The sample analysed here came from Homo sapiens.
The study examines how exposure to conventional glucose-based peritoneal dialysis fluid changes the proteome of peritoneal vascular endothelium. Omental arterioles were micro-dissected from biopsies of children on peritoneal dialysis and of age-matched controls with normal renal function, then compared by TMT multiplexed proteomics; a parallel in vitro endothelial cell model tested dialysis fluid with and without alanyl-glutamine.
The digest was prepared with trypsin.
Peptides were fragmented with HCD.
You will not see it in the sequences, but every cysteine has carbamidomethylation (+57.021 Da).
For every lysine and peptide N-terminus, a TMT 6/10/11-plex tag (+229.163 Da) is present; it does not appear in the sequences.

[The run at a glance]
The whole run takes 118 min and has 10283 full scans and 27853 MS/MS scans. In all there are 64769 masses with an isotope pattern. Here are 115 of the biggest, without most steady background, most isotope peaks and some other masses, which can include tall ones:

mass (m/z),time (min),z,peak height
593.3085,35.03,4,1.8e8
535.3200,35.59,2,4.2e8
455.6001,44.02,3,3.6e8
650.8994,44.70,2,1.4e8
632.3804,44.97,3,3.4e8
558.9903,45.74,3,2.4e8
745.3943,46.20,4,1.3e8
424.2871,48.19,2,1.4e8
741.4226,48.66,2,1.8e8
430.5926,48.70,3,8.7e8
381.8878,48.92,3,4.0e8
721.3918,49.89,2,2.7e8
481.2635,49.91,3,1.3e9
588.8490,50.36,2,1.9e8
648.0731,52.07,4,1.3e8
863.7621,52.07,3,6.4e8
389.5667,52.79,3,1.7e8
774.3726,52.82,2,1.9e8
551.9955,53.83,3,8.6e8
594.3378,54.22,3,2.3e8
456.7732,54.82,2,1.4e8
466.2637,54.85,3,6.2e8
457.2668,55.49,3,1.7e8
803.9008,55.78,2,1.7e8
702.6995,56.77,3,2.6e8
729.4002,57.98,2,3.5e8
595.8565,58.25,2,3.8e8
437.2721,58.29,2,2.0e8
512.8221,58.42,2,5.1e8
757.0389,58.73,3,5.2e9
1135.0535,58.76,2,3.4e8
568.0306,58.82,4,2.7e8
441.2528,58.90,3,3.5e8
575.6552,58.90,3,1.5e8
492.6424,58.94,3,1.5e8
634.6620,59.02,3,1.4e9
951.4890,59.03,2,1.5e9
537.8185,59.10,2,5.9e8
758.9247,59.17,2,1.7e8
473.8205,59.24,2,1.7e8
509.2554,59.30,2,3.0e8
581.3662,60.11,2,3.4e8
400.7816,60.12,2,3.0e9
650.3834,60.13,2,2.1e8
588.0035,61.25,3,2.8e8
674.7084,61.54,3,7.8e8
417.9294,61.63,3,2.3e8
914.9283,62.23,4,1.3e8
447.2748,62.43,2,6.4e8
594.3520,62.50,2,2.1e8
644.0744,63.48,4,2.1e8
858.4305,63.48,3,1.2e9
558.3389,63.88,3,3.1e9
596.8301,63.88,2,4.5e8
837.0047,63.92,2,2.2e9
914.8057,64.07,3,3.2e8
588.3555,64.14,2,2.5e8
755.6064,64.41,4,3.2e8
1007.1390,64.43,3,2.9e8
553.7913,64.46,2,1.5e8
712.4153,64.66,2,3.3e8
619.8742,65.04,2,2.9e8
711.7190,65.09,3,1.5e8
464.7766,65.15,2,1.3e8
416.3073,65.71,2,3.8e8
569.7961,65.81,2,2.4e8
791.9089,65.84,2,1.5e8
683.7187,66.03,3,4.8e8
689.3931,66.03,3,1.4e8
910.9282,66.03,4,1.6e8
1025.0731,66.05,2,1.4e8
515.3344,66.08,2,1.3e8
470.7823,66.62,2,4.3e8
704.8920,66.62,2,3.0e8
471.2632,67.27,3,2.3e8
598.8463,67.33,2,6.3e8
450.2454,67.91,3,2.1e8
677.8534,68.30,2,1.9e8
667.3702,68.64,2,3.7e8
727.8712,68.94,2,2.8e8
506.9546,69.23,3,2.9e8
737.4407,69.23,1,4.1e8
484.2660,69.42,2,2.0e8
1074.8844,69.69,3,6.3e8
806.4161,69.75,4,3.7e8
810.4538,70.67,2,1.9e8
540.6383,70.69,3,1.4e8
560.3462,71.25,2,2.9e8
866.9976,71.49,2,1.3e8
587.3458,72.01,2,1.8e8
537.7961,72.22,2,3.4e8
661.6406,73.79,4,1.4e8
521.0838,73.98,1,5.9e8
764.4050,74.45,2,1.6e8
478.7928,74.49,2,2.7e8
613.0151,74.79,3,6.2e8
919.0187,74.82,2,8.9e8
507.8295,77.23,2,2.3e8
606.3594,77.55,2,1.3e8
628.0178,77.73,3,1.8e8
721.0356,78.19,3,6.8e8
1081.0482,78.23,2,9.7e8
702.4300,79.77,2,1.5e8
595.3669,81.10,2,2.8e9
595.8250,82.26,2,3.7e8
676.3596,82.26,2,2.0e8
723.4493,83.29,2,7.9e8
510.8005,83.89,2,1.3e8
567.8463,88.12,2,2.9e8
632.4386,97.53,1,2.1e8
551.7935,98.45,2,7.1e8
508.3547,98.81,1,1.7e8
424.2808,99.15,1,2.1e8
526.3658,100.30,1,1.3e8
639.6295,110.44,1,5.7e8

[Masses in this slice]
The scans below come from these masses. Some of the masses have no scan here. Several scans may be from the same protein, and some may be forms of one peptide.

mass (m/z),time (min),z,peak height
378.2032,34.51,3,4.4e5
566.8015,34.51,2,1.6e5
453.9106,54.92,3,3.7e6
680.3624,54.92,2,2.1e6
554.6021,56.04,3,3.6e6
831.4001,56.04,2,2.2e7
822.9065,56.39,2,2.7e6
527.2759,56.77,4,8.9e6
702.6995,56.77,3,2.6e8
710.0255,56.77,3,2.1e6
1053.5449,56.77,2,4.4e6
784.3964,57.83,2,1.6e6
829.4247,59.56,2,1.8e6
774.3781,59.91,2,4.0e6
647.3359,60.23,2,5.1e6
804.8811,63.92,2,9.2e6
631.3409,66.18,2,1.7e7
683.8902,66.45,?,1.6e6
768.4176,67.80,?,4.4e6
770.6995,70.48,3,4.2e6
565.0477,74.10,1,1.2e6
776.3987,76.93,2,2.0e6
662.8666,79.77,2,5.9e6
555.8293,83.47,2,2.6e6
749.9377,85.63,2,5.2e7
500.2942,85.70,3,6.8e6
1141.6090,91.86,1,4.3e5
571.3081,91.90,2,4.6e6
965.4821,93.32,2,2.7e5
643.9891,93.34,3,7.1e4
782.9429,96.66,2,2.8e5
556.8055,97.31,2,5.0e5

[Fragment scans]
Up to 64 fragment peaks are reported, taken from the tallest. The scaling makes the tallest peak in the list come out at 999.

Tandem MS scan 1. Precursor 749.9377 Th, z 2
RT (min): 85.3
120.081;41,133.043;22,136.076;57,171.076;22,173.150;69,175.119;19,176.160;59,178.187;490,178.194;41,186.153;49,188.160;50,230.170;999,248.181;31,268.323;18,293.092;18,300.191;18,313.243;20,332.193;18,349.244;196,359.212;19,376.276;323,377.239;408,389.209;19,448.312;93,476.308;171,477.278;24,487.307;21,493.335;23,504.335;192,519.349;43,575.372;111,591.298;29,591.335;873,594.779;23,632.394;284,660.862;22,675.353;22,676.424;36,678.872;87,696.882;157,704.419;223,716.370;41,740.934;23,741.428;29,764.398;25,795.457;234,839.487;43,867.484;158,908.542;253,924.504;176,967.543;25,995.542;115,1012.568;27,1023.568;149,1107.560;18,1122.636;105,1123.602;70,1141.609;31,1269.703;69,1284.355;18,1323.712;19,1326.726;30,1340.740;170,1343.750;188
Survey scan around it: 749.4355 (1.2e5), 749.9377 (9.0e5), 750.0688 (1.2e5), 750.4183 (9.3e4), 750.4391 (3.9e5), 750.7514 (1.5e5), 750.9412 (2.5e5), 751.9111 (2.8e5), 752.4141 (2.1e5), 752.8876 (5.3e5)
Candidates, best first:
* FVDLYGAQK - confident, 99%
Peaks accounted for: 376.276 (y1), 504.335 (y2), 575.372 (y3), 632.394 (y4), 795.457 (y5), 908.542 (y6), 1023.568 (y7), 1122.636 (y8), 377.239 (b1), 476.308 (b2), 591.335 (b3), 704.419 (b4), 867.484 (b5), 924.504 (b6), 995.542 (b7), 1123.602 (b8), 487.307 (y2-NH3), 349.244 (a1), 448.312 (a2), 676.424 (a4), 839.487 (a5), 967.543 (a7), 740.934 (precursor-H2O++), 741.428 (precursor-NH3++), 120.081 (F immonium), 136.076 (Y immonium), 230.170 (intact tag)

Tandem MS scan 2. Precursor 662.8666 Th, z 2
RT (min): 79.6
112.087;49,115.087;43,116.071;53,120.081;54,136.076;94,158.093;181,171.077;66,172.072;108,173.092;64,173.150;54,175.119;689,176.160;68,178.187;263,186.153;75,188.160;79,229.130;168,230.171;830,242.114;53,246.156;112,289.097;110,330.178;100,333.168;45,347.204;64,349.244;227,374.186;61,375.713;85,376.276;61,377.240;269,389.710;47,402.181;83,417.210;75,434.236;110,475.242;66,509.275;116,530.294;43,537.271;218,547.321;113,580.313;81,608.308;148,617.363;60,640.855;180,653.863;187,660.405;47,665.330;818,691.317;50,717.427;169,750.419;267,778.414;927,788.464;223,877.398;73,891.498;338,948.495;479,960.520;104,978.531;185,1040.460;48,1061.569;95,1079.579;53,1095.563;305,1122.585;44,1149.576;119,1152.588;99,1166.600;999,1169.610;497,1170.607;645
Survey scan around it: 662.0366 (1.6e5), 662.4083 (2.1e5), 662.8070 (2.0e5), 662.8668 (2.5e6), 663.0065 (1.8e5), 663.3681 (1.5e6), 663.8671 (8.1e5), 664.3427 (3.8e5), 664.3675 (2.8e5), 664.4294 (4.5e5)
Candidates, best first:
* FCAGILSTAR - confident, 99%
Peaks accounted for: 175.119 (y1), 246.156 (y2), 347.204 (y3), 434.236 (y4), 547.321 (y5), 660.405 (y6), 717.427 (y7), 788.464 (y8), 948.495 (y9), 377.240 (b1), 537.271 (b2), 608.308 (b3), 665.330 (b4), 778.414 (b5), 891.498 (b6), 978.531 (b7), 1079.579 (b8), 158.093 (y1-NH3), 229.130 (y2-NH3), 330.178 (y3-NH3), 417.210 (y4-NH3), 530.294 (y5-NH3), 960.520 (b7-H2O), 1061.569 (b8-H2O), 349.244 (a1), 509.275 (a2), 580.313 (a3), 750.419 (a5), 653.863 (precursor-H2O++), 173.092 (int(TA)), 289.097 (int(CAG)), 402.181 (int(CAGI)), 112.087 (R-NH3 immonium), 120.081 (F immonium), 230.171 (intact tag)

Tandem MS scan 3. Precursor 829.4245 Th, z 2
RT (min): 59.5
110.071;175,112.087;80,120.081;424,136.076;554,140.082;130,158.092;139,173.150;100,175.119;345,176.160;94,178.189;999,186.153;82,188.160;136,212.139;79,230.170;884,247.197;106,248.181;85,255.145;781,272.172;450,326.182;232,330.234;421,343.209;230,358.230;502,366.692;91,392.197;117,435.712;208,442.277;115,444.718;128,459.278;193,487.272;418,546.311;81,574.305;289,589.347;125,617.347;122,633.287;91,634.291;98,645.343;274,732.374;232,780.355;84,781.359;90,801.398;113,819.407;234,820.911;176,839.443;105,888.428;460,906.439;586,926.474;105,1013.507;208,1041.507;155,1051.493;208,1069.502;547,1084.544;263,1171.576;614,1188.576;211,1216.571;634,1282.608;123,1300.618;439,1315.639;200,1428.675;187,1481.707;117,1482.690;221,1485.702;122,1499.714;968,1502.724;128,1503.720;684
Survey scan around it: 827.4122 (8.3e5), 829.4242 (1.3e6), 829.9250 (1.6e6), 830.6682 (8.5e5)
Candidates, best first:
* QESASSSYFVAPR - confident, 99%
Peaks accounted for: 175.119 (y1), 272.172 (y2), 343.209 (y3), 442.277 (y4), 589.347 (y5), 839.443 (y7), 926.474 (y8), 1013.507 (y9), 1084.544 (y10), 1171.576 (y11), 1300.618 (y12), 358.230 (b1), 487.272 (b2), 574.305 (b3), 645.343 (b4), 732.374 (b5), 819.407 (b6), 906.439 (b7), 1069.502 (b8), 1216.571 (b9), 1315.639 (b10), 158.092 (y1-NH3), 255.145 (y2-NH3), 326.182 (y3-NH3), 1282.608 (y12-H2O), 801.398 (b6-H2O), 888.428 (b7-H2O), 1051.493 (b8-H2O), 330.234 (a1), 459.278 (a2), 546.311 (a3), 617.347 (a4), 1041.507 (a8), 1188.576 (a9), 820.911 (precursor-NH3++), 112.087 (R-NH3 immonium), 120.081 (F immonium), 136.076 (Y immonium), 230.170 (intact tag)

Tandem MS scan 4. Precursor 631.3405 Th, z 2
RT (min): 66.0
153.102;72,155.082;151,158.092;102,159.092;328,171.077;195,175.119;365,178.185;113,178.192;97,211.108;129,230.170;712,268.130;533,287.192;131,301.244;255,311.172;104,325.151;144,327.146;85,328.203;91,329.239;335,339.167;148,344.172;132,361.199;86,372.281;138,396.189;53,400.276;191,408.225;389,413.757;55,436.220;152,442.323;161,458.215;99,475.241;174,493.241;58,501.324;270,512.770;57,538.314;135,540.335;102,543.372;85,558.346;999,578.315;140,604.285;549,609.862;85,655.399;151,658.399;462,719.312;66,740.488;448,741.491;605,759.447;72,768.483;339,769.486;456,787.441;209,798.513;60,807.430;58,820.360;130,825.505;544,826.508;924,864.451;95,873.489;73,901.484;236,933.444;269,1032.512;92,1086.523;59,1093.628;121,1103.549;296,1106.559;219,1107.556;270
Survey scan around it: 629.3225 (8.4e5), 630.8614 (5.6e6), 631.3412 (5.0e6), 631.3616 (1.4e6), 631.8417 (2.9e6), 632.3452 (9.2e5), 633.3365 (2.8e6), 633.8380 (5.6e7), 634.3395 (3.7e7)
Candidates, best first:
* VITDENWR - confident, 99%
Peaks accounted for: 175.119 (y1), 361.199 (y2), 475.241 (y3), 604.285 (y4), 719.312 (y5), 820.360 (y6), 933.444 (y7), 329.239 (b1), 442.323 (b2), 543.372 (b3), 658.399 (b4), 787.441 (b5), 901.484 (b6), 158.092 (y1-NH3), 344.172 (y2-NH3), 458.215 (y3-NH3), 301.244 (a1), 759.447 (a5), 873.489 (a6), 159.092 (W immonium), 230.170 (intact tag)

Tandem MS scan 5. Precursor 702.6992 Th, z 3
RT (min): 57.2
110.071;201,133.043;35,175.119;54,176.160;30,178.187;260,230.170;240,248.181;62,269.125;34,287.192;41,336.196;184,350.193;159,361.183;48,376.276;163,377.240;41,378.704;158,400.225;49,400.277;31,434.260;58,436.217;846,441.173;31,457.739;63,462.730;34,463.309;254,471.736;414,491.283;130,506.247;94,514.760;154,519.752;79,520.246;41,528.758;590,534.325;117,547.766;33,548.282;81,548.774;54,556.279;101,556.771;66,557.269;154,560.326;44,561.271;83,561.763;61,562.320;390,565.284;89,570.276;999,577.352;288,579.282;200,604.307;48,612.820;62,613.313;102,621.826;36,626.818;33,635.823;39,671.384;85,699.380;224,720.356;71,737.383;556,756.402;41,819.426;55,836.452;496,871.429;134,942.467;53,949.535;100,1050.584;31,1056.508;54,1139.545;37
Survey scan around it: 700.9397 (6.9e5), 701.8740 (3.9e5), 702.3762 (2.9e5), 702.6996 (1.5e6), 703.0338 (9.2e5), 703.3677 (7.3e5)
Candidates, best first:
* FNAHGDANTIVCNSK - confident, 99%
Peaks accounted for: 376.276 (y1), 463.309 (y2), 577.352 (y3), 737.383 (y4), 836.452 (y5), 949.535 (y6), 1050.584 (y7), 377.240 (b1), 491.283 (b2), 562.320 (b3), 699.380 (b4), 350.193 (b4++), 756.402 (b5), 378.704 (b5++), 871.429 (b6), 436.217 (b6++), 942.467 (b7), 471.736 (b7++), 1056.508 (b8), 528.758 (b8++), 579.282 (b9++), 635.823 (b10++), 560.326 (y3-NH3), 720.356 (y4-NH3), 819.426 (y5-NH3), 462.730 (b7-H2O++), 519.752 (b8-H2O++), 520.246 (b8-NH3++), 1139.545 (b9-H2O), 570.276 (b9-H2O++), 626.818 (b10-H2O++), 534.325 (a3), 671.384 (a4), 110.071 (H immonium), 133.043 (C(cam) immonium), 230.170 (intact tag)

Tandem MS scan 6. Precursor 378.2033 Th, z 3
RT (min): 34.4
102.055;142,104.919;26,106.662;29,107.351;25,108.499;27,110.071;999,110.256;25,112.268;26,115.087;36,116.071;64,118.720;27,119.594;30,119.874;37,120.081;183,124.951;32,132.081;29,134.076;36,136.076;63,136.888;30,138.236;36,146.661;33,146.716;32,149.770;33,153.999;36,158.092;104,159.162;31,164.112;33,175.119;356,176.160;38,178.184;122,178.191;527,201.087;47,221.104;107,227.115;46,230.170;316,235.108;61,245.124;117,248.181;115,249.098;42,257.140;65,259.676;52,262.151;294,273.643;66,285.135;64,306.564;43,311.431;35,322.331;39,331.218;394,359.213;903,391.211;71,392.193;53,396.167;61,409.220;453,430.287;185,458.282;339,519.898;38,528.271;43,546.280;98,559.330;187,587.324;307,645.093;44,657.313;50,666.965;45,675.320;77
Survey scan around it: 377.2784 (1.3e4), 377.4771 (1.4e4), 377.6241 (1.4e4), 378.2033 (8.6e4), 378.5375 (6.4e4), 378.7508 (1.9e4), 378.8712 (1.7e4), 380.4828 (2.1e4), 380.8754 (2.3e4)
Candidates, best first:
* EVEHFSR - confident, 99%
Peaks accounted for: 175.119 (y1), 262.151 (y2), 409.220 (y3), 546.280 (y4), 273.643 (y4++), 675.320 (y5), 359.213 (b1), 458.282 (b2), 587.324 (b3), 158.092 (y1-NH3), 245.124 (y2-NH3), 391.211 (y3-H2O), 392.193 (y3-NH3), 528.271 (y4-H2O), 657.313 (y5-H2O), 331.218 (a1), 430.287 (a2), 559.330 (a3), 235.108 (int(FS)), 257.140 (int(HF-CO)), 285.135 (int(HF)), 102.055 (E immonium), 110.071 (H immonium), 120.081 (F immonium), 230.170 (intact tag)

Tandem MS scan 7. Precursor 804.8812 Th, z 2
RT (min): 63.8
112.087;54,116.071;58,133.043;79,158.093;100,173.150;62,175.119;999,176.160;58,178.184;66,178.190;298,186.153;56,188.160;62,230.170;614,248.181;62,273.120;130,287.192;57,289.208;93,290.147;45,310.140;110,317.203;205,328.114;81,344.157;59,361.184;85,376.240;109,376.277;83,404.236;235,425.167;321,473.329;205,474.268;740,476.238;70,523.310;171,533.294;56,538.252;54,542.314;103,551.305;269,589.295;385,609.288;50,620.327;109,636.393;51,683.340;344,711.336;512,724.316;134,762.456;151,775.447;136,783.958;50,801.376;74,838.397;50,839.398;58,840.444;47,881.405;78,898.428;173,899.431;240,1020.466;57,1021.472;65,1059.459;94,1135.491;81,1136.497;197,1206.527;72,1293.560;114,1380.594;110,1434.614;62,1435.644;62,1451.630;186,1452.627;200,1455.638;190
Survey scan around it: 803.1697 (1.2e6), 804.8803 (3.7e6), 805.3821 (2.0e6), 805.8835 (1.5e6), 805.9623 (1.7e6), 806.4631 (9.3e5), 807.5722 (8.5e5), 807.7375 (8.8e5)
Candidates, best first:
* SSFCPPDDLADR - confident, 99%
Peaks accounted for: 175.119 (y1), 290.147 (y2), 361.184 (y3), 474.268 (y4), 589.295 (y5), 801.376 (y7), 898.428 (y8), 317.203 (b1), 404.236 (b2), 551.305 (b3), 711.336 (b4), 1020.466 (b7), 1135.491 (b8), 158.093 (y1-NH3), 273.120 (y2-NH3), 344.157 (y3-NH3), 881.405 (y8-NH3), 533.294 (b3-H2O), 289.208 (a1), 376.240 (a2), 523.310 (a3), 683.340 (a4), 310.140 (int(PPD)), 328.114 (int(PDD)), 425.167 (int(PPDD)), 538.252 (int(PPDDL)), 609.288 (int(PPDDLA)), 112.087 (R-NH3 immonium), 133.043 (C(cam) immonium), 230.170 (intact tag), 1021.472 (b7 M+1)

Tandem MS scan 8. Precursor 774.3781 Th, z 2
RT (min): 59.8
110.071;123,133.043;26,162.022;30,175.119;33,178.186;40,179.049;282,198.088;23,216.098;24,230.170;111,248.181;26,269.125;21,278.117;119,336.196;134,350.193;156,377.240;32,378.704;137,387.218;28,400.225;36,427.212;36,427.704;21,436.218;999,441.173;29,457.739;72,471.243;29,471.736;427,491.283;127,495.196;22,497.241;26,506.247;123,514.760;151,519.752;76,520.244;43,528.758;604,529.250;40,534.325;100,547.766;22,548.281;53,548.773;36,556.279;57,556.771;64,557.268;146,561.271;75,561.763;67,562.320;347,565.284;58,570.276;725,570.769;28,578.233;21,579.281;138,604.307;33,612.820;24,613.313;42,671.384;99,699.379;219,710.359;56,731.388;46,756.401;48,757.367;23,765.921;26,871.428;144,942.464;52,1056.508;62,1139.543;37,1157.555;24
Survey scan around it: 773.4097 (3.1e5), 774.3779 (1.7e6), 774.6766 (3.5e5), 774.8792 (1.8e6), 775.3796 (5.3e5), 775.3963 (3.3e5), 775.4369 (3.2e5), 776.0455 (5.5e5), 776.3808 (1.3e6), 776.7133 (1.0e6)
Against scan 5, this peptide measures about 558.33 Da lighter. Recurring here: scan 5's b5, b6, b6++, b7, b7++, b8, b8++ and b9++. Moved by the same mass: that scan's y4 to 179.049 (y1 here), y5 to 278.117 (y2 here).
Candidates, best first:
* FNAHGDANTIVC - confident, 99%
Peaks accounted for: 179.049 (y1), 278.117 (y2), 377.240 (b1), 491.283 (b2), 562.320 (b3), 699.379 (b4), 756.401 (b5), 871.428 (b6), 436.218 (b6++), 942.464 (b7), 471.736 (b7++), 1056.508 (b8), 528.758 (b8++), 1157.555 (b9), 579.281 (b9++), 427.212 (b6-H2O++), 427.704 (b6-NH3++), 519.752 (b8-H2O++), 520.244 (b8-NH3++), 1139.543 (b9-H2O), 570.276 (b9-H2O++), 570.769 (b9-NH3++), 534.325 (a3), 671.384 (a4), 198.088 (int(NT-H2O)), 216.098 (int(NT)), 110.071 (H immonium), 133.043 (C(cam) immonium), 230.170 (intact tag)

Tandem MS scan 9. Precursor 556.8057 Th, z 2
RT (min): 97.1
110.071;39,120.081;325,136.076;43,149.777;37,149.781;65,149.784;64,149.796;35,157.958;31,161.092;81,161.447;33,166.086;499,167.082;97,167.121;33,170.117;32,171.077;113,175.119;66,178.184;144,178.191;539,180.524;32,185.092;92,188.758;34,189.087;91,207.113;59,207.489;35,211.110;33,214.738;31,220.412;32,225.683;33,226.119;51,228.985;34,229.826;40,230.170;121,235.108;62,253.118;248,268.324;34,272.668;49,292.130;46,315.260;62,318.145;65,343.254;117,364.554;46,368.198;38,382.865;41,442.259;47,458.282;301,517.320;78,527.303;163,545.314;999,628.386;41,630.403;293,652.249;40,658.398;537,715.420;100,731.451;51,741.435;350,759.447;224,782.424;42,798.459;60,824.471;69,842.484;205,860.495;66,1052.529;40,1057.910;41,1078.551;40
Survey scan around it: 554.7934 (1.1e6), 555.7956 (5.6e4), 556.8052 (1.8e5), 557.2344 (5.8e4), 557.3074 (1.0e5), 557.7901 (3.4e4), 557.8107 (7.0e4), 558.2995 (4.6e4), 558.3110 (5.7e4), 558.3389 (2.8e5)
Candidates, best first:
* LDSLTTSF - confident, 99%
Peaks accounted for: 166.086 (y1), 253.118 (y2), 343.254 (b1), 458.282 (b2), 545.314 (b3), 658.398 (b4), 759.447 (b5), 860.495 (b6), 235.108 (y2-H2O), 527.303 (b3-H2O), 741.435 (b5-H2O), 842.484 (b6-H2O), 315.260 (a1), 517.320 (a3), 630.403 (a4), 731.451 (a5), 161.092 (int(TS-CO)), 171.077 (int(TS-H2O)), 189.087 (int(TS)), 120.081 (F immonium), 230.170 (intact tag)

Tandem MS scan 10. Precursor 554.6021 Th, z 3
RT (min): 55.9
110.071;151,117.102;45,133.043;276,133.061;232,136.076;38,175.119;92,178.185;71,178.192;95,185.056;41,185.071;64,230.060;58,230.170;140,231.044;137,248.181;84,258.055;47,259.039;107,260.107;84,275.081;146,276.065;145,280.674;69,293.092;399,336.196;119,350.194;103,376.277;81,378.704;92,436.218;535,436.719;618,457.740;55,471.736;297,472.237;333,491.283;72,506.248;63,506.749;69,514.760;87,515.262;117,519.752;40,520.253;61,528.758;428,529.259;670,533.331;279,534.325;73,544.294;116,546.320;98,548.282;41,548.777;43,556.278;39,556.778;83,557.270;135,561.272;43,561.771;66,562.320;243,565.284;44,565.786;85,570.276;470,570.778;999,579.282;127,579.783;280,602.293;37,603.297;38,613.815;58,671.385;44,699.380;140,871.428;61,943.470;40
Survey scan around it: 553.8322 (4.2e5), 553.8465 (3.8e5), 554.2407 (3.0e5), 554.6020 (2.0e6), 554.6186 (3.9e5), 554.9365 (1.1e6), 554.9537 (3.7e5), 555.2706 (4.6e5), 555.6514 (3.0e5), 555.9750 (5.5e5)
Relative to scan 8, this peptide measures about 114.04 Da heavier. Shared peaks include scan 8's b2, b3, b4, b6, b6++, b7++, b8++ and b9++. Shifted by that mass: scan 8's y1 to 293.092 (y2 here).
Candidates, best first:
* FNAHGDANTIVCN - confident, 99%
Peaks accounted for: 133.061 (y1), 293.092 (y2), 491.283 (b2), 562.320 (b3), 699.380 (b4), 350.194 (b4++), 378.704 (b5++), 871.428 (b6), 436.218 (b6++), 471.736 (b7++), 528.758 (b8++), 579.282 (b9++), 275.081 (y2-H2O), 276.065 (y2-NH3), 519.752 (b8-H2O++), 570.276 (b9-H2O++), 534.325 (a3), 671.385 (a4), 260.107 (int(VC)), 110.071 (H immonium), 133.043 (C(cam) immonium), 230.170 (intact tag), 472.237 (b7++ M+1)

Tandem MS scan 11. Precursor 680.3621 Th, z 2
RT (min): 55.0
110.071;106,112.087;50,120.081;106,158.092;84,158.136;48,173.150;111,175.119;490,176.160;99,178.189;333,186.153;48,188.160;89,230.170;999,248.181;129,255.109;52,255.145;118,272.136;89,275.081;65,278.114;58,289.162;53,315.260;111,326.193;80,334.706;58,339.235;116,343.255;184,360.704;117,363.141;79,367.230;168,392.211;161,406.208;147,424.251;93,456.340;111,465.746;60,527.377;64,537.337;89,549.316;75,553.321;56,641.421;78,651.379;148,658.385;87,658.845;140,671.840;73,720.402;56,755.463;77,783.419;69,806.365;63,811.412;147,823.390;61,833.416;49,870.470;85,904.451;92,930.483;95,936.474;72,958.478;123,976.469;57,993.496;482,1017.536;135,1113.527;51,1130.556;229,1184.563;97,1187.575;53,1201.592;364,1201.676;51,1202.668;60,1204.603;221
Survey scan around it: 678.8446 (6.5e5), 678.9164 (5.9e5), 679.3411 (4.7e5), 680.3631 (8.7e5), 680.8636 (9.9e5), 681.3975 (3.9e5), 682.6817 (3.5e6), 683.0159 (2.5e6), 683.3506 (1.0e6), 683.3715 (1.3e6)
Candidates, best first:
* HGINCFINR - confident, 99%
Peaks accounted for: 175.119 (y1), 289.162 (y2), 549.316 (y4), 823.390 (y6), 936.474 (y7), 993.496 (y8), 367.230 (b1), 424.251 (b2), 537.337 (b3), 651.379 (b4), 326.193 (b4++), 811.412 (b5), 406.208 (b5++), 958.478 (b6), 158.092 (y1-NH3), 272.136 (y2-NH3), 806.365 (y6-NH3), 976.469 (y8-NH3), 339.235 (a1), 783.419 (a5), 930.483 (a6), 110.071 (H immonium), 112.087 (R-NH3 immonium), 120.081 (F immonium), 230.170 (intact tag)

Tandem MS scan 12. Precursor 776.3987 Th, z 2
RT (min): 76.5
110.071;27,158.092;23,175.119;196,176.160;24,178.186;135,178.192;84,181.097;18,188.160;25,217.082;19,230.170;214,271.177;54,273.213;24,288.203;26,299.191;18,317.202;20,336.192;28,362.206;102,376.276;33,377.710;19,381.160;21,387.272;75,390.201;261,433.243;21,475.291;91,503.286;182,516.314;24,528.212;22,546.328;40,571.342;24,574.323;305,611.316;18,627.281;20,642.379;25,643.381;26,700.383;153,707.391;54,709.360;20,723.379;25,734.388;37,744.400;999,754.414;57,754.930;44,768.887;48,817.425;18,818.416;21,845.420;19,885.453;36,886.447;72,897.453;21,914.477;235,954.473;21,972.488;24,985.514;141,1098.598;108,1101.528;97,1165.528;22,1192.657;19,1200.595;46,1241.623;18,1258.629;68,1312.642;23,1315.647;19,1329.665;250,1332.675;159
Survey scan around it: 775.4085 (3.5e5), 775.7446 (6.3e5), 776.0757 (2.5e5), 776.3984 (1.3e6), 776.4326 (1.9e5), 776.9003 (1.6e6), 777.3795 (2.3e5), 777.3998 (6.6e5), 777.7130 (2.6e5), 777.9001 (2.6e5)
Candidates, best first:
* CLAPM[+15.9949]MSEVIR - confident, 99%
Peaks accounted for: 175.119 (y1), 288.203 (y2), 387.272 (y3), 516.314 (y4), 734.388 (y6), 390.201 (b1), 503.286 (b2), 574.323 (b3), 818.416 (b5), 1165.528 (b8), 158.092 (y1-NH3), 271.177 (y2-NH3), 817.425 (y7-CH4SO), 914.477 (y8-CH4SO), 985.514 (y9-CH4SO), 1098.598 (y10-CH4SO), 754.414 (b5-CH4SO), 885.453 (b6-CH4SO), 972.488 (b7-CH4SO), 1101.528 (b8-CH4SO), 1200.595 (b9-CH4SO), 362.206 (a1), 475.291 (a2), 546.328 (a3), 744.400 (precursor-CH4SO++), 230.170 (intact tag)

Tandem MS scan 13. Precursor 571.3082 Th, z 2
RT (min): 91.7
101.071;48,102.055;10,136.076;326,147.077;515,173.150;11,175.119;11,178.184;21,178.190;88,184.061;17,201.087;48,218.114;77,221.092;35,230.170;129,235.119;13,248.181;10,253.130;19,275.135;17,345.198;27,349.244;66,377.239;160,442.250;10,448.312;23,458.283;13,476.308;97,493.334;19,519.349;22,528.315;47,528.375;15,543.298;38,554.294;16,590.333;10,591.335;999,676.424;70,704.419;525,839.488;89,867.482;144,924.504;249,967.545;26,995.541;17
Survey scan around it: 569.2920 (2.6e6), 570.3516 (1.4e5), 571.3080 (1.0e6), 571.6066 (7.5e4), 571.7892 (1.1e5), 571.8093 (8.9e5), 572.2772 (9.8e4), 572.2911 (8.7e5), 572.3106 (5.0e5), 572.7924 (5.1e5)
Relative to scan 1, this peptide measures about 357.26 Da lighter. The peaks in common include scan 1's b1, b2, b3, b4, b5, b6 and b7. Moved by the same mass: that scan's y2 to 147.077 (y1 here), y3 to 218.114 (y2 here), y4 to 275.135 (y3 here).
Candidates, best first:
* FVDLYGAQ - confident, 99%
Peaks accounted for: 147.077 (y1), 218.114 (y2), 275.135 (y3), 377.239 (b1), 476.308 (b2), 591.335 (b3), 704.419 (b4), 867.482 (b5), 924.504 (b6), 995.541 (b7), 201.087 (y2-NH3), 349.244 (a1), 448.312 (a2), 676.424 (a4), 839.488 (a5), 967.545 (a7), 221.092 (int(YG)), 101.071 (Q immonium), 136.076 (Y immonium), 230.170 (intact tag)

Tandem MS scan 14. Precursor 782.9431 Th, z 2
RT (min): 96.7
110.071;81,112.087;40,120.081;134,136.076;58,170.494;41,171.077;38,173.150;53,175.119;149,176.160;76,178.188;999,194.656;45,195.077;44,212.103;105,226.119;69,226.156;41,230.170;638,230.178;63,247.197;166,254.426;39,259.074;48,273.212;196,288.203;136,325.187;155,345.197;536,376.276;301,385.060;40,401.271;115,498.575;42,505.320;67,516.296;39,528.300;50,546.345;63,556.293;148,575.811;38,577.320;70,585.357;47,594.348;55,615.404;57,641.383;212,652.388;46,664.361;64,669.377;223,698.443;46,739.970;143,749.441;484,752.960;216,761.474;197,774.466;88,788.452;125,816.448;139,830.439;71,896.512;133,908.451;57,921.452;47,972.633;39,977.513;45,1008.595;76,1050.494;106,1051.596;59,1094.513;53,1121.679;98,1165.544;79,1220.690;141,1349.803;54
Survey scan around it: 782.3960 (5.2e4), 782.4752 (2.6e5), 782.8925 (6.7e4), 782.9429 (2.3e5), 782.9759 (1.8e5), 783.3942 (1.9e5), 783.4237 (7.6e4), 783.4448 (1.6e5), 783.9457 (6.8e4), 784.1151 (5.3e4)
Candidates, best first:
* DPNLFPFEK - confident, 99%
Peaks accounted for: 376.276 (y1), 505.320 (y2), 652.388 (y3), 749.441 (y4), 896.512 (y5), 1220.690 (y8), 345.197 (b1), 556.293 (b3), 669.377 (b4), 816.448 (b5), 528.300 (a3), 641.383 (a4), 788.452 (a5), 325.187 (int(PNL)), 120.081 (F immonium), 230.170 (intact tag)

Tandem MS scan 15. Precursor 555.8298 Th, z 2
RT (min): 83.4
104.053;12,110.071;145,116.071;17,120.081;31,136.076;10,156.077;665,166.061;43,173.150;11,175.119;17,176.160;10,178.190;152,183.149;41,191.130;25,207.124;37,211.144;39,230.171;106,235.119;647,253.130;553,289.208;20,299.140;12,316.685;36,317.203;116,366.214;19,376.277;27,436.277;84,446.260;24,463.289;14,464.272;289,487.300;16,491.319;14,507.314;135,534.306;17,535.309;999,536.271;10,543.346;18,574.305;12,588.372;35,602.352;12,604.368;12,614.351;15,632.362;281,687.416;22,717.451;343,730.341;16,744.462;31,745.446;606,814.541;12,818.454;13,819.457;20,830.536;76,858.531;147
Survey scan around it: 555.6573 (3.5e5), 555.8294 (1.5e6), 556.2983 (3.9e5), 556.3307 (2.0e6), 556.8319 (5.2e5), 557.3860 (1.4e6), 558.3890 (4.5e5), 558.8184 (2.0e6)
Candidates, best first:
* SFAPILPH - confident, 99%
Peaks accounted for: 156.077 (y1), 253.130 (y2), 366.214 (y3), 317.203 (b1), 464.272 (b2), 535.309 (b3), 632.362 (b4), 745.446 (b5), 858.531 (b6), 235.119 (y2-H2O), 446.260 (b2-H2O), 614.351 (b4-H2O), 289.208 (a1), 436.277 (a2), 507.314 (a3), 604.368 (a4), 717.451 (a5), 830.536 (a6), 183.149 (int(PI-CO)), 211.144 (int(PI)), 110.071 (H immonium), 120.081 (F immonium), 230.171 (intact tag)

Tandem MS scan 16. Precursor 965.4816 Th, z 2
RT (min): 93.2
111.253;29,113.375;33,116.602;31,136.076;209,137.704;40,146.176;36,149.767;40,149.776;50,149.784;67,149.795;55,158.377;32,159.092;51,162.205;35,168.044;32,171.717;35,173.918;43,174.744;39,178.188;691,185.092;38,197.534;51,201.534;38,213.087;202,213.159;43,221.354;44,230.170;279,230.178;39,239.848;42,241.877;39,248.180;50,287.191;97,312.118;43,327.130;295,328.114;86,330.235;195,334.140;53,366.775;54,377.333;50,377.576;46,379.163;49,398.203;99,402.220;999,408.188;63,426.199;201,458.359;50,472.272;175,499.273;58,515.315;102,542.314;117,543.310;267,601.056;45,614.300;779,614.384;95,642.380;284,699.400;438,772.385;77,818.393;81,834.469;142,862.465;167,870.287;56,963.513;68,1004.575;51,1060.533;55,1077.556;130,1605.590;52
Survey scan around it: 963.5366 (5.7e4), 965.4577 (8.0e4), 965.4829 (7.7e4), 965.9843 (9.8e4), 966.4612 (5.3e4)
Candidates, best first:
* GANAVGYTNYPDNVVF - confident, 99%
Peaks accounted for: 287.191 (b1), 472.272 (b3), 543.310 (b4), 642.380 (b5), 699.400 (b6), 862.465 (b7), 963.513 (b8), 1077.556 (b9), 1060.533 (b9-NH3), 330.235 (a2), 515.315 (a4), 614.384 (a5), 834.469 (a7), 327.130 (int(PDN)), 379.163 (int(YTN)), 426.199 (int(PDNV)), 136.076 (Y immonium), 230.170 (intact tag)

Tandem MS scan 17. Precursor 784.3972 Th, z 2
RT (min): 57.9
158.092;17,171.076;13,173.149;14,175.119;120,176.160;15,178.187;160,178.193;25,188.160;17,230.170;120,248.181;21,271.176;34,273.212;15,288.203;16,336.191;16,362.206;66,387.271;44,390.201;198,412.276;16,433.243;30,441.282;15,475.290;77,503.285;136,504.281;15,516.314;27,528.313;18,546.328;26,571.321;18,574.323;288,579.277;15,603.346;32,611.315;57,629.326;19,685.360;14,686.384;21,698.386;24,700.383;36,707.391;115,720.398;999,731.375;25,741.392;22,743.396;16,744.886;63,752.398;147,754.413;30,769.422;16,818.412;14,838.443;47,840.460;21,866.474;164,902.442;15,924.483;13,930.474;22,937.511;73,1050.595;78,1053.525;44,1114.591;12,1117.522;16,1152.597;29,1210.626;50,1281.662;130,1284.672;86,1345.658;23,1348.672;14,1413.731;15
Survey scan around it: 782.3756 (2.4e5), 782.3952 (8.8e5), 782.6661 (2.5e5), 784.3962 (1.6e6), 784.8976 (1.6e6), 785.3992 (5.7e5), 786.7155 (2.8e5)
Compared with scan 12, the neutral mass is about 16.00 Da heavier. The peaks in common include that scan's b1, b2, b3, b5, y1, y2, y3 and y4.
Candidates, best first:
* CLAPM[+15.9949]M[+15.9949]SEVIR - confident, 99%
Peaks accounted for: 175.119 (y1), 288.203 (y2), 387.271 (y3), 516.314 (y4), 603.346 (y5), 390.201 (b1), 503.285 (b2), 574.323 (b3), 818.412 (b5), 158.092 (y1-NH3), 271.176 (y2-NH3), 686.384 (y6-CH4SO), 930.474 (y8-CH4SO), 1114.591 (y10-CH4SO), 754.413 (b5-CH4SO), 1117.522 (b8-CH4SO), 362.206 (a1), 475.290 (a2), 546.328 (a3), 752.398 (precursor-CH4SO++), 230.170 (intact tag)

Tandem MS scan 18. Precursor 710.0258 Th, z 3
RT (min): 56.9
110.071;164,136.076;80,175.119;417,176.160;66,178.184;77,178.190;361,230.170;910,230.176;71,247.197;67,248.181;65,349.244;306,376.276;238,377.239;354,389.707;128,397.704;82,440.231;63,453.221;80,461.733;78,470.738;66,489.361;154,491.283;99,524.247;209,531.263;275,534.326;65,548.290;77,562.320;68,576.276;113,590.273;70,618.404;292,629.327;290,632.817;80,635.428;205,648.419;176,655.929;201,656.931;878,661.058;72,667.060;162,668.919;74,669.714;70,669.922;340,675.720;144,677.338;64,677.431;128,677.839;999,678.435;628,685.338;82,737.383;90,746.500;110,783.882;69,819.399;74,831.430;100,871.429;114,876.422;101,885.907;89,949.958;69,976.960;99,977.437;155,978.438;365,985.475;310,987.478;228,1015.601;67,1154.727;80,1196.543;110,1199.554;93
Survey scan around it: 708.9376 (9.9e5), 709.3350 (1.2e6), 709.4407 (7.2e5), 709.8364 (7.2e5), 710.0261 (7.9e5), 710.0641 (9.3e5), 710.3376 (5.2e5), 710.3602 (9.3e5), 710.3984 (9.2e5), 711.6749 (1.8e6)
Candidates, best first: unidentified

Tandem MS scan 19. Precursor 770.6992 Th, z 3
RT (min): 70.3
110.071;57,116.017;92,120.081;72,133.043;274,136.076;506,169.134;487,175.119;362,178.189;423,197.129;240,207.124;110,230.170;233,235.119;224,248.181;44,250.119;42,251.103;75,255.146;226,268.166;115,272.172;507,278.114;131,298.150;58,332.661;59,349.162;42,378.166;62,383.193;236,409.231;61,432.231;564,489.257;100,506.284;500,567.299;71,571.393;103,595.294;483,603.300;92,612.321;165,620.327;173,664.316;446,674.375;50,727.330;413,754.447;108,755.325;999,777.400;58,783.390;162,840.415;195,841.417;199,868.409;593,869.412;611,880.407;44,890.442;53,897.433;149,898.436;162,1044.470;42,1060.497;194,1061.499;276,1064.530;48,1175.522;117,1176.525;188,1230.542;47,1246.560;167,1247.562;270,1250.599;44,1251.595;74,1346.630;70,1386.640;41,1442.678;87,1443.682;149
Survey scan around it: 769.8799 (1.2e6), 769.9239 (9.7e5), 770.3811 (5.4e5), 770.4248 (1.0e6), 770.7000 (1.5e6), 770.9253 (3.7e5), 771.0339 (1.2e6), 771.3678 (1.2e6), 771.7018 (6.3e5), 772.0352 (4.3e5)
Candidates, best first:
* SDYCLPVADYNYNPHPR - confident, 99%
Peaks accounted for: 175.119 (y1), 272.172 (y2), 409.231 (y3), 506.284 (y4), 620.327 (y5), 783.390 (y6), 897.433 (y7), 1060.497 (y8), 1175.522 (y9), 1246.560 (y10), 1442.678 (y12), 432.231 (b2), 595.294 (b3), 755.325 (b4), 868.409 (b5), 1064.530 (b7), 1250.599 (b9), 255.146 (y2-NH3), 489.257 (y4-NH3), 603.300 (y5-NH3), 880.407 (y7-NH3), 664.316 (y11-H2O++), 567.299 (a3), 727.330 (a4), 840.415 (a5), 169.134 (int(PV-CO)), 197.129 (int(PV)), 207.124 (int(PH-CO)), 235.119 (int(PH)), 250.119 (int(YN-CO)), 268.166 (int(PVA)), 278.114 (int(YN)), 349.162 (int(NPH)), 383.193 (int(PVAD)), 110.071 (H immonium), 133.043 (C(cam) immonium), 136.076 (Y immonium), 230.170 (intact tag), 841.417 (a5 M+1), 869.412 (b5 M+1), 898.436 (y7 M+1), 1443.682 (y12 M+1)

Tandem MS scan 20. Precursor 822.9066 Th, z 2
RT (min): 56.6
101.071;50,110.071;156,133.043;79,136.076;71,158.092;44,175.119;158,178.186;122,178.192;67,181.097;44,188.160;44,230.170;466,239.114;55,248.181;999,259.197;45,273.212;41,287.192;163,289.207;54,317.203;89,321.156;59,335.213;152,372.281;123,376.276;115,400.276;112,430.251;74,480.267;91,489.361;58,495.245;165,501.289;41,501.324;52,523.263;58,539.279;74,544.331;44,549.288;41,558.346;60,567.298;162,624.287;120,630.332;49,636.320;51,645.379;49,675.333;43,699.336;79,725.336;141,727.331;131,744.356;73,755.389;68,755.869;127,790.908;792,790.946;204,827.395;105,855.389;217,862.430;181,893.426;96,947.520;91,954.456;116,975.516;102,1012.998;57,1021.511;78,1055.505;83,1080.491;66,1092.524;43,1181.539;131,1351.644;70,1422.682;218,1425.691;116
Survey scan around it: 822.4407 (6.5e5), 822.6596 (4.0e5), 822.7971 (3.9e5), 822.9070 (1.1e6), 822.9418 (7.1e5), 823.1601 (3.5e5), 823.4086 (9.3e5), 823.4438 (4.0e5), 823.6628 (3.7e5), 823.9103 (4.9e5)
Candidates, best first:
* GITGSCGLM[+15.9949]ANYR - confident, 99%
Peaks accounted for: 175.119 (y1), 523.263 (y4), 287.192 (b1), 400.276 (b2), 501.324 (b3), 558.346 (b4), 645.379 (b5), 862.430 (b7), 975.516 (b8), 158.092 (y1-NH3), 321.156 (y2-NH3), 1080.491 (y10-CH4SO), 1181.539 (y11-CH4SO), 259.197 (a1), 372.281 (a2), 947.520 (a8), 790.908 (precursor-CH4SO++), 133.043 (C(cam) immonium), 136.076 (Y immonium), 230.170 (intact tag)

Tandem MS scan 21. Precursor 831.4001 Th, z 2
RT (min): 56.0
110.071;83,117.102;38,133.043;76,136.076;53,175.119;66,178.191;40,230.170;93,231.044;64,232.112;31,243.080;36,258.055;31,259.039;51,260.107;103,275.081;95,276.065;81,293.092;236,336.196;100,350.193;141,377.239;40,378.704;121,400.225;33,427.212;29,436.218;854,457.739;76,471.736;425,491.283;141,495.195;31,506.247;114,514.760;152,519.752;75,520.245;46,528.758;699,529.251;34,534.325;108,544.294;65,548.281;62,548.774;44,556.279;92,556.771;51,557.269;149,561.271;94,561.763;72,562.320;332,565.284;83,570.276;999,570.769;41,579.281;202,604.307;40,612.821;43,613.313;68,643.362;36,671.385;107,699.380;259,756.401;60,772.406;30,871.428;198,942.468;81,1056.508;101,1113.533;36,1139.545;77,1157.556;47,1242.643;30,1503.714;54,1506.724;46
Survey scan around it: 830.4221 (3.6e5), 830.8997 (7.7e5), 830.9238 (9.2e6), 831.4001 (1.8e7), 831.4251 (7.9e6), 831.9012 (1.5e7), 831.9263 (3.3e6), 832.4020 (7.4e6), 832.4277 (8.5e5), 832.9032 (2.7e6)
Same neutral mass as scan 10, at another charge and at about the same time. Recurring here: that scan's b3, b4, b6, b6++, b7++, b8++, b9++ and y2.
Candidates, best first:
* FNAHGDANTIVCN - confident, 99%
Peaks accounted for: 293.092 (y2), 377.239 (b1), 491.283 (b2), 562.320 (b3), 699.380 (b4), 756.401 (b5), 871.428 (b6), 436.218 (b6++), 942.468 (b7), 471.736 (b7++), 1056.508 (b8), 528.758 (b8++), 1157.556 (b9), 579.281 (b9++), 275.081 (y2-H2O), 276.065 (y2-NH3), 427.212 (b6-H2O++), 519.752 (b8-H2O++), 520.245 (b8-NH3++), 1139.545 (b9-H2O), 570.276 (b9-H2O++), 570.769 (b9-NH3++), 534.325 (a3), 671.385 (a4), 232.112 (int(VC-CO)), 260.107 (int(VC)), 110.071 (H immonium), 133.043 (C(cam) immonium), 230.170 (intact tag)

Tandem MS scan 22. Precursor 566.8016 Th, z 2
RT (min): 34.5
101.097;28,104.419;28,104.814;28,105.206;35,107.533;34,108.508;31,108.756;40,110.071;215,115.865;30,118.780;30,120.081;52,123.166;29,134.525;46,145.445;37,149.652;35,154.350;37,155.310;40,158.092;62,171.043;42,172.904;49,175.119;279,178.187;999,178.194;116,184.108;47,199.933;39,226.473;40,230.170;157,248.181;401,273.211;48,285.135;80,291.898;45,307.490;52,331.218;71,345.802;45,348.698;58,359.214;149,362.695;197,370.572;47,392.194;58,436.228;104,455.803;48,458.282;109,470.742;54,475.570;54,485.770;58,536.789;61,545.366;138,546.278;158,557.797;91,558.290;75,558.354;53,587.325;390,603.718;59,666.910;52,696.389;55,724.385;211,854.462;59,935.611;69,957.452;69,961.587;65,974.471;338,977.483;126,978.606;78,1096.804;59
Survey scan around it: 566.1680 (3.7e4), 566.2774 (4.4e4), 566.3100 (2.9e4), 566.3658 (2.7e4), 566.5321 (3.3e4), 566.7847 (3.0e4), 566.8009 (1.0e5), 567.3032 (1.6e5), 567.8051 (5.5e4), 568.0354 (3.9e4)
Same neutral mass as scan 6, at another charge and at about the same time. Shared peaks include scan 6's b1, b2, b3, y1 and y4.
Candidates, best first:
* EVEHFSR - fairly confident, 90%
Peaks accounted for: 175.119 (y1), 546.278 (y4), 359.214 (b1), 458.282 (b2), 587.325 (b3), 724.385 (b4), 362.695 (b4++), 436.228 (b5++), 158.092 (y1-NH3), 392.194 (y3-NH3), 470.742 (b6-H2O++), 331.218 (a1), 696.389 (a4), 557.797 (precursor-H2O++), 558.290 (precursor-NH3++), 110.071 (H immonium), 120.081 (F immonium), 230.170 (intact tag)

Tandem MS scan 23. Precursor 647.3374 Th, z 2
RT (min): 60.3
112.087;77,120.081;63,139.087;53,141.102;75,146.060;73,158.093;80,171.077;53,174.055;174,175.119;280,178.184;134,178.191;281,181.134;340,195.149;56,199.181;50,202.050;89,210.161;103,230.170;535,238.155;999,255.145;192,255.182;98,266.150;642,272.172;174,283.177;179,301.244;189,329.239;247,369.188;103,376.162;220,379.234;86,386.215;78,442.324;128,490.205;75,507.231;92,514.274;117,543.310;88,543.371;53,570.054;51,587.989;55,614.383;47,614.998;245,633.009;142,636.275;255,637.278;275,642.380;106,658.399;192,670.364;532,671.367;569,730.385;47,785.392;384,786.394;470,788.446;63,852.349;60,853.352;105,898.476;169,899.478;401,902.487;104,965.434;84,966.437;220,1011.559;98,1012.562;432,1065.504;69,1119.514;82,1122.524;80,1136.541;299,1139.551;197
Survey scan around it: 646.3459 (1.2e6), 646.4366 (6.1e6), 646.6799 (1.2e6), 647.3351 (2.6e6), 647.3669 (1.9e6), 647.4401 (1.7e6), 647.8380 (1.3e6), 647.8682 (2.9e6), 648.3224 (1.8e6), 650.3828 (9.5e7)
Compared with scan 4, this peptide measures about 31.99 Da heavier. Shared peaks include scan 4's b1, b2, b3, b4 and y1. Moved by the same mass: that scan's y3 to 507.231, y4 to 636.275, y6 to 852.349, y7 to 965.434.
Candidates, best first:
* VITDENW[+31.9898]R - fairly confident, 90%
Peaks accounted for: 175.119 (y1), 507.231 (y3), 636.275 (y4), 852.349 (y6), 965.434 (y7), 329.239 (b1), 442.324 (b2), 543.371 (b3), 658.399 (b4), 158.093 (y1-NH3), 376.162 (y2-NH3), 490.205 (y3-NH3), 301.244 (a1), 112.087 (R-NH3 immonium), 230.170 (intact tag)

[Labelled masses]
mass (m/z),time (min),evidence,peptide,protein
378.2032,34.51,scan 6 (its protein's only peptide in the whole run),EVEHFSR,PDK4 (rests on one peptide)
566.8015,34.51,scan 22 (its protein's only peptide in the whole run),EVEHFSR,PDK4 (rests on one peptide)
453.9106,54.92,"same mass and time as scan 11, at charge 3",HGINCFINR,CCT2
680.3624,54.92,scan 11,HGINCFINR,CCT2
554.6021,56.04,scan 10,FNAHGDANTIVCN,LGALS1
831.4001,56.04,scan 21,FNAHGDANTIVCN,LGALS1
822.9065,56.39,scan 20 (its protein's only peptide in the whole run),GITGSCGLM[+15.9949]ANYR,MLYCD (rests on one peptide)
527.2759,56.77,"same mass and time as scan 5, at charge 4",FNAHGDANTIVCNSK,LGALS1
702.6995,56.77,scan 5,FNAHGDANTIVCNSK,LGALS1
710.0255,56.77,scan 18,not assigned,-
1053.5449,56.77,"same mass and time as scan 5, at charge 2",FNAHGDANTIVCNSK,LGALS1
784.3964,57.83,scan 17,CLAPM[+15.9949]M[+15.9949]SEVIR,HADHA
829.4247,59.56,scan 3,QESASSSYFVAPR,SYNPO2 (or a close relative)
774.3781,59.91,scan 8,FNAHGDANTIVC,LGALS1
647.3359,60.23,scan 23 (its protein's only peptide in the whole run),VITDENW[+31.9898]R,TMX1 (rests on one peptide)
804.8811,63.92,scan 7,SSFCPPDDLADR,ALOX15
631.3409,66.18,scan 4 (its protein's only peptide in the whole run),VITDENWR,TMX1 (rests on one peptide)
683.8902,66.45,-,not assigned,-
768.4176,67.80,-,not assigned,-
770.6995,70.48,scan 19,SDYCLPVADYNYNPHPR,SYNPO2
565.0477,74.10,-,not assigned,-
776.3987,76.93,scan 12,CLAPM[+15.9949]MSEVIR,HADHA
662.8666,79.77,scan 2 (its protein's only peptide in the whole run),FCAGILSTAR,PDPR (rests on one peptide)
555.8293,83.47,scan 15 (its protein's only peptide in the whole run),SFAPILPH,IARS2 (rests on one peptide)
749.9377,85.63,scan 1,FVDLYGAQK,HADHA
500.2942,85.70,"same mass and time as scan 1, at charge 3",FVDLYGAQK,HADHA
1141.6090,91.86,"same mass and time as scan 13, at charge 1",FVDLYGAQ,HADHA
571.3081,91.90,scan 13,FVDLYGAQ,HADHA
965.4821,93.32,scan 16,GANAVGYTNYPDNVVF,PC
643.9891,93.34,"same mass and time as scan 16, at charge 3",GANAVGYTNYPDNVVF,PC
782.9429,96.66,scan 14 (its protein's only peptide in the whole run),DPNLFPFEK,MRPL40 (rests on one peptide)
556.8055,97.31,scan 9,LDSLTTSF,HADHA

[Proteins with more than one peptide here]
- Scans 1, 9, 12, 13 and 17: 4 peptides of Trifunctional enzyme subunit alpha, mitochondrial (HADHA, P40939). These scans cover residues 550-560, 571-578 and 720-728 of its 763 residues.
- Scans 3 and 19: 2 peptides of Isoform 2 of Synaptopodin-2 (SYNPO2, Q9UMS6-2). These scans cover residues 1059-1071 and 1239-1255 of its 1261 residues. 1 of the peptides could also come from a close relative.
- Scans 5, 8, 10 and 21: 3 peptides of Galectin-1 (LGALS1, P09382). These scans cover residues 50-64 of its 135 residues.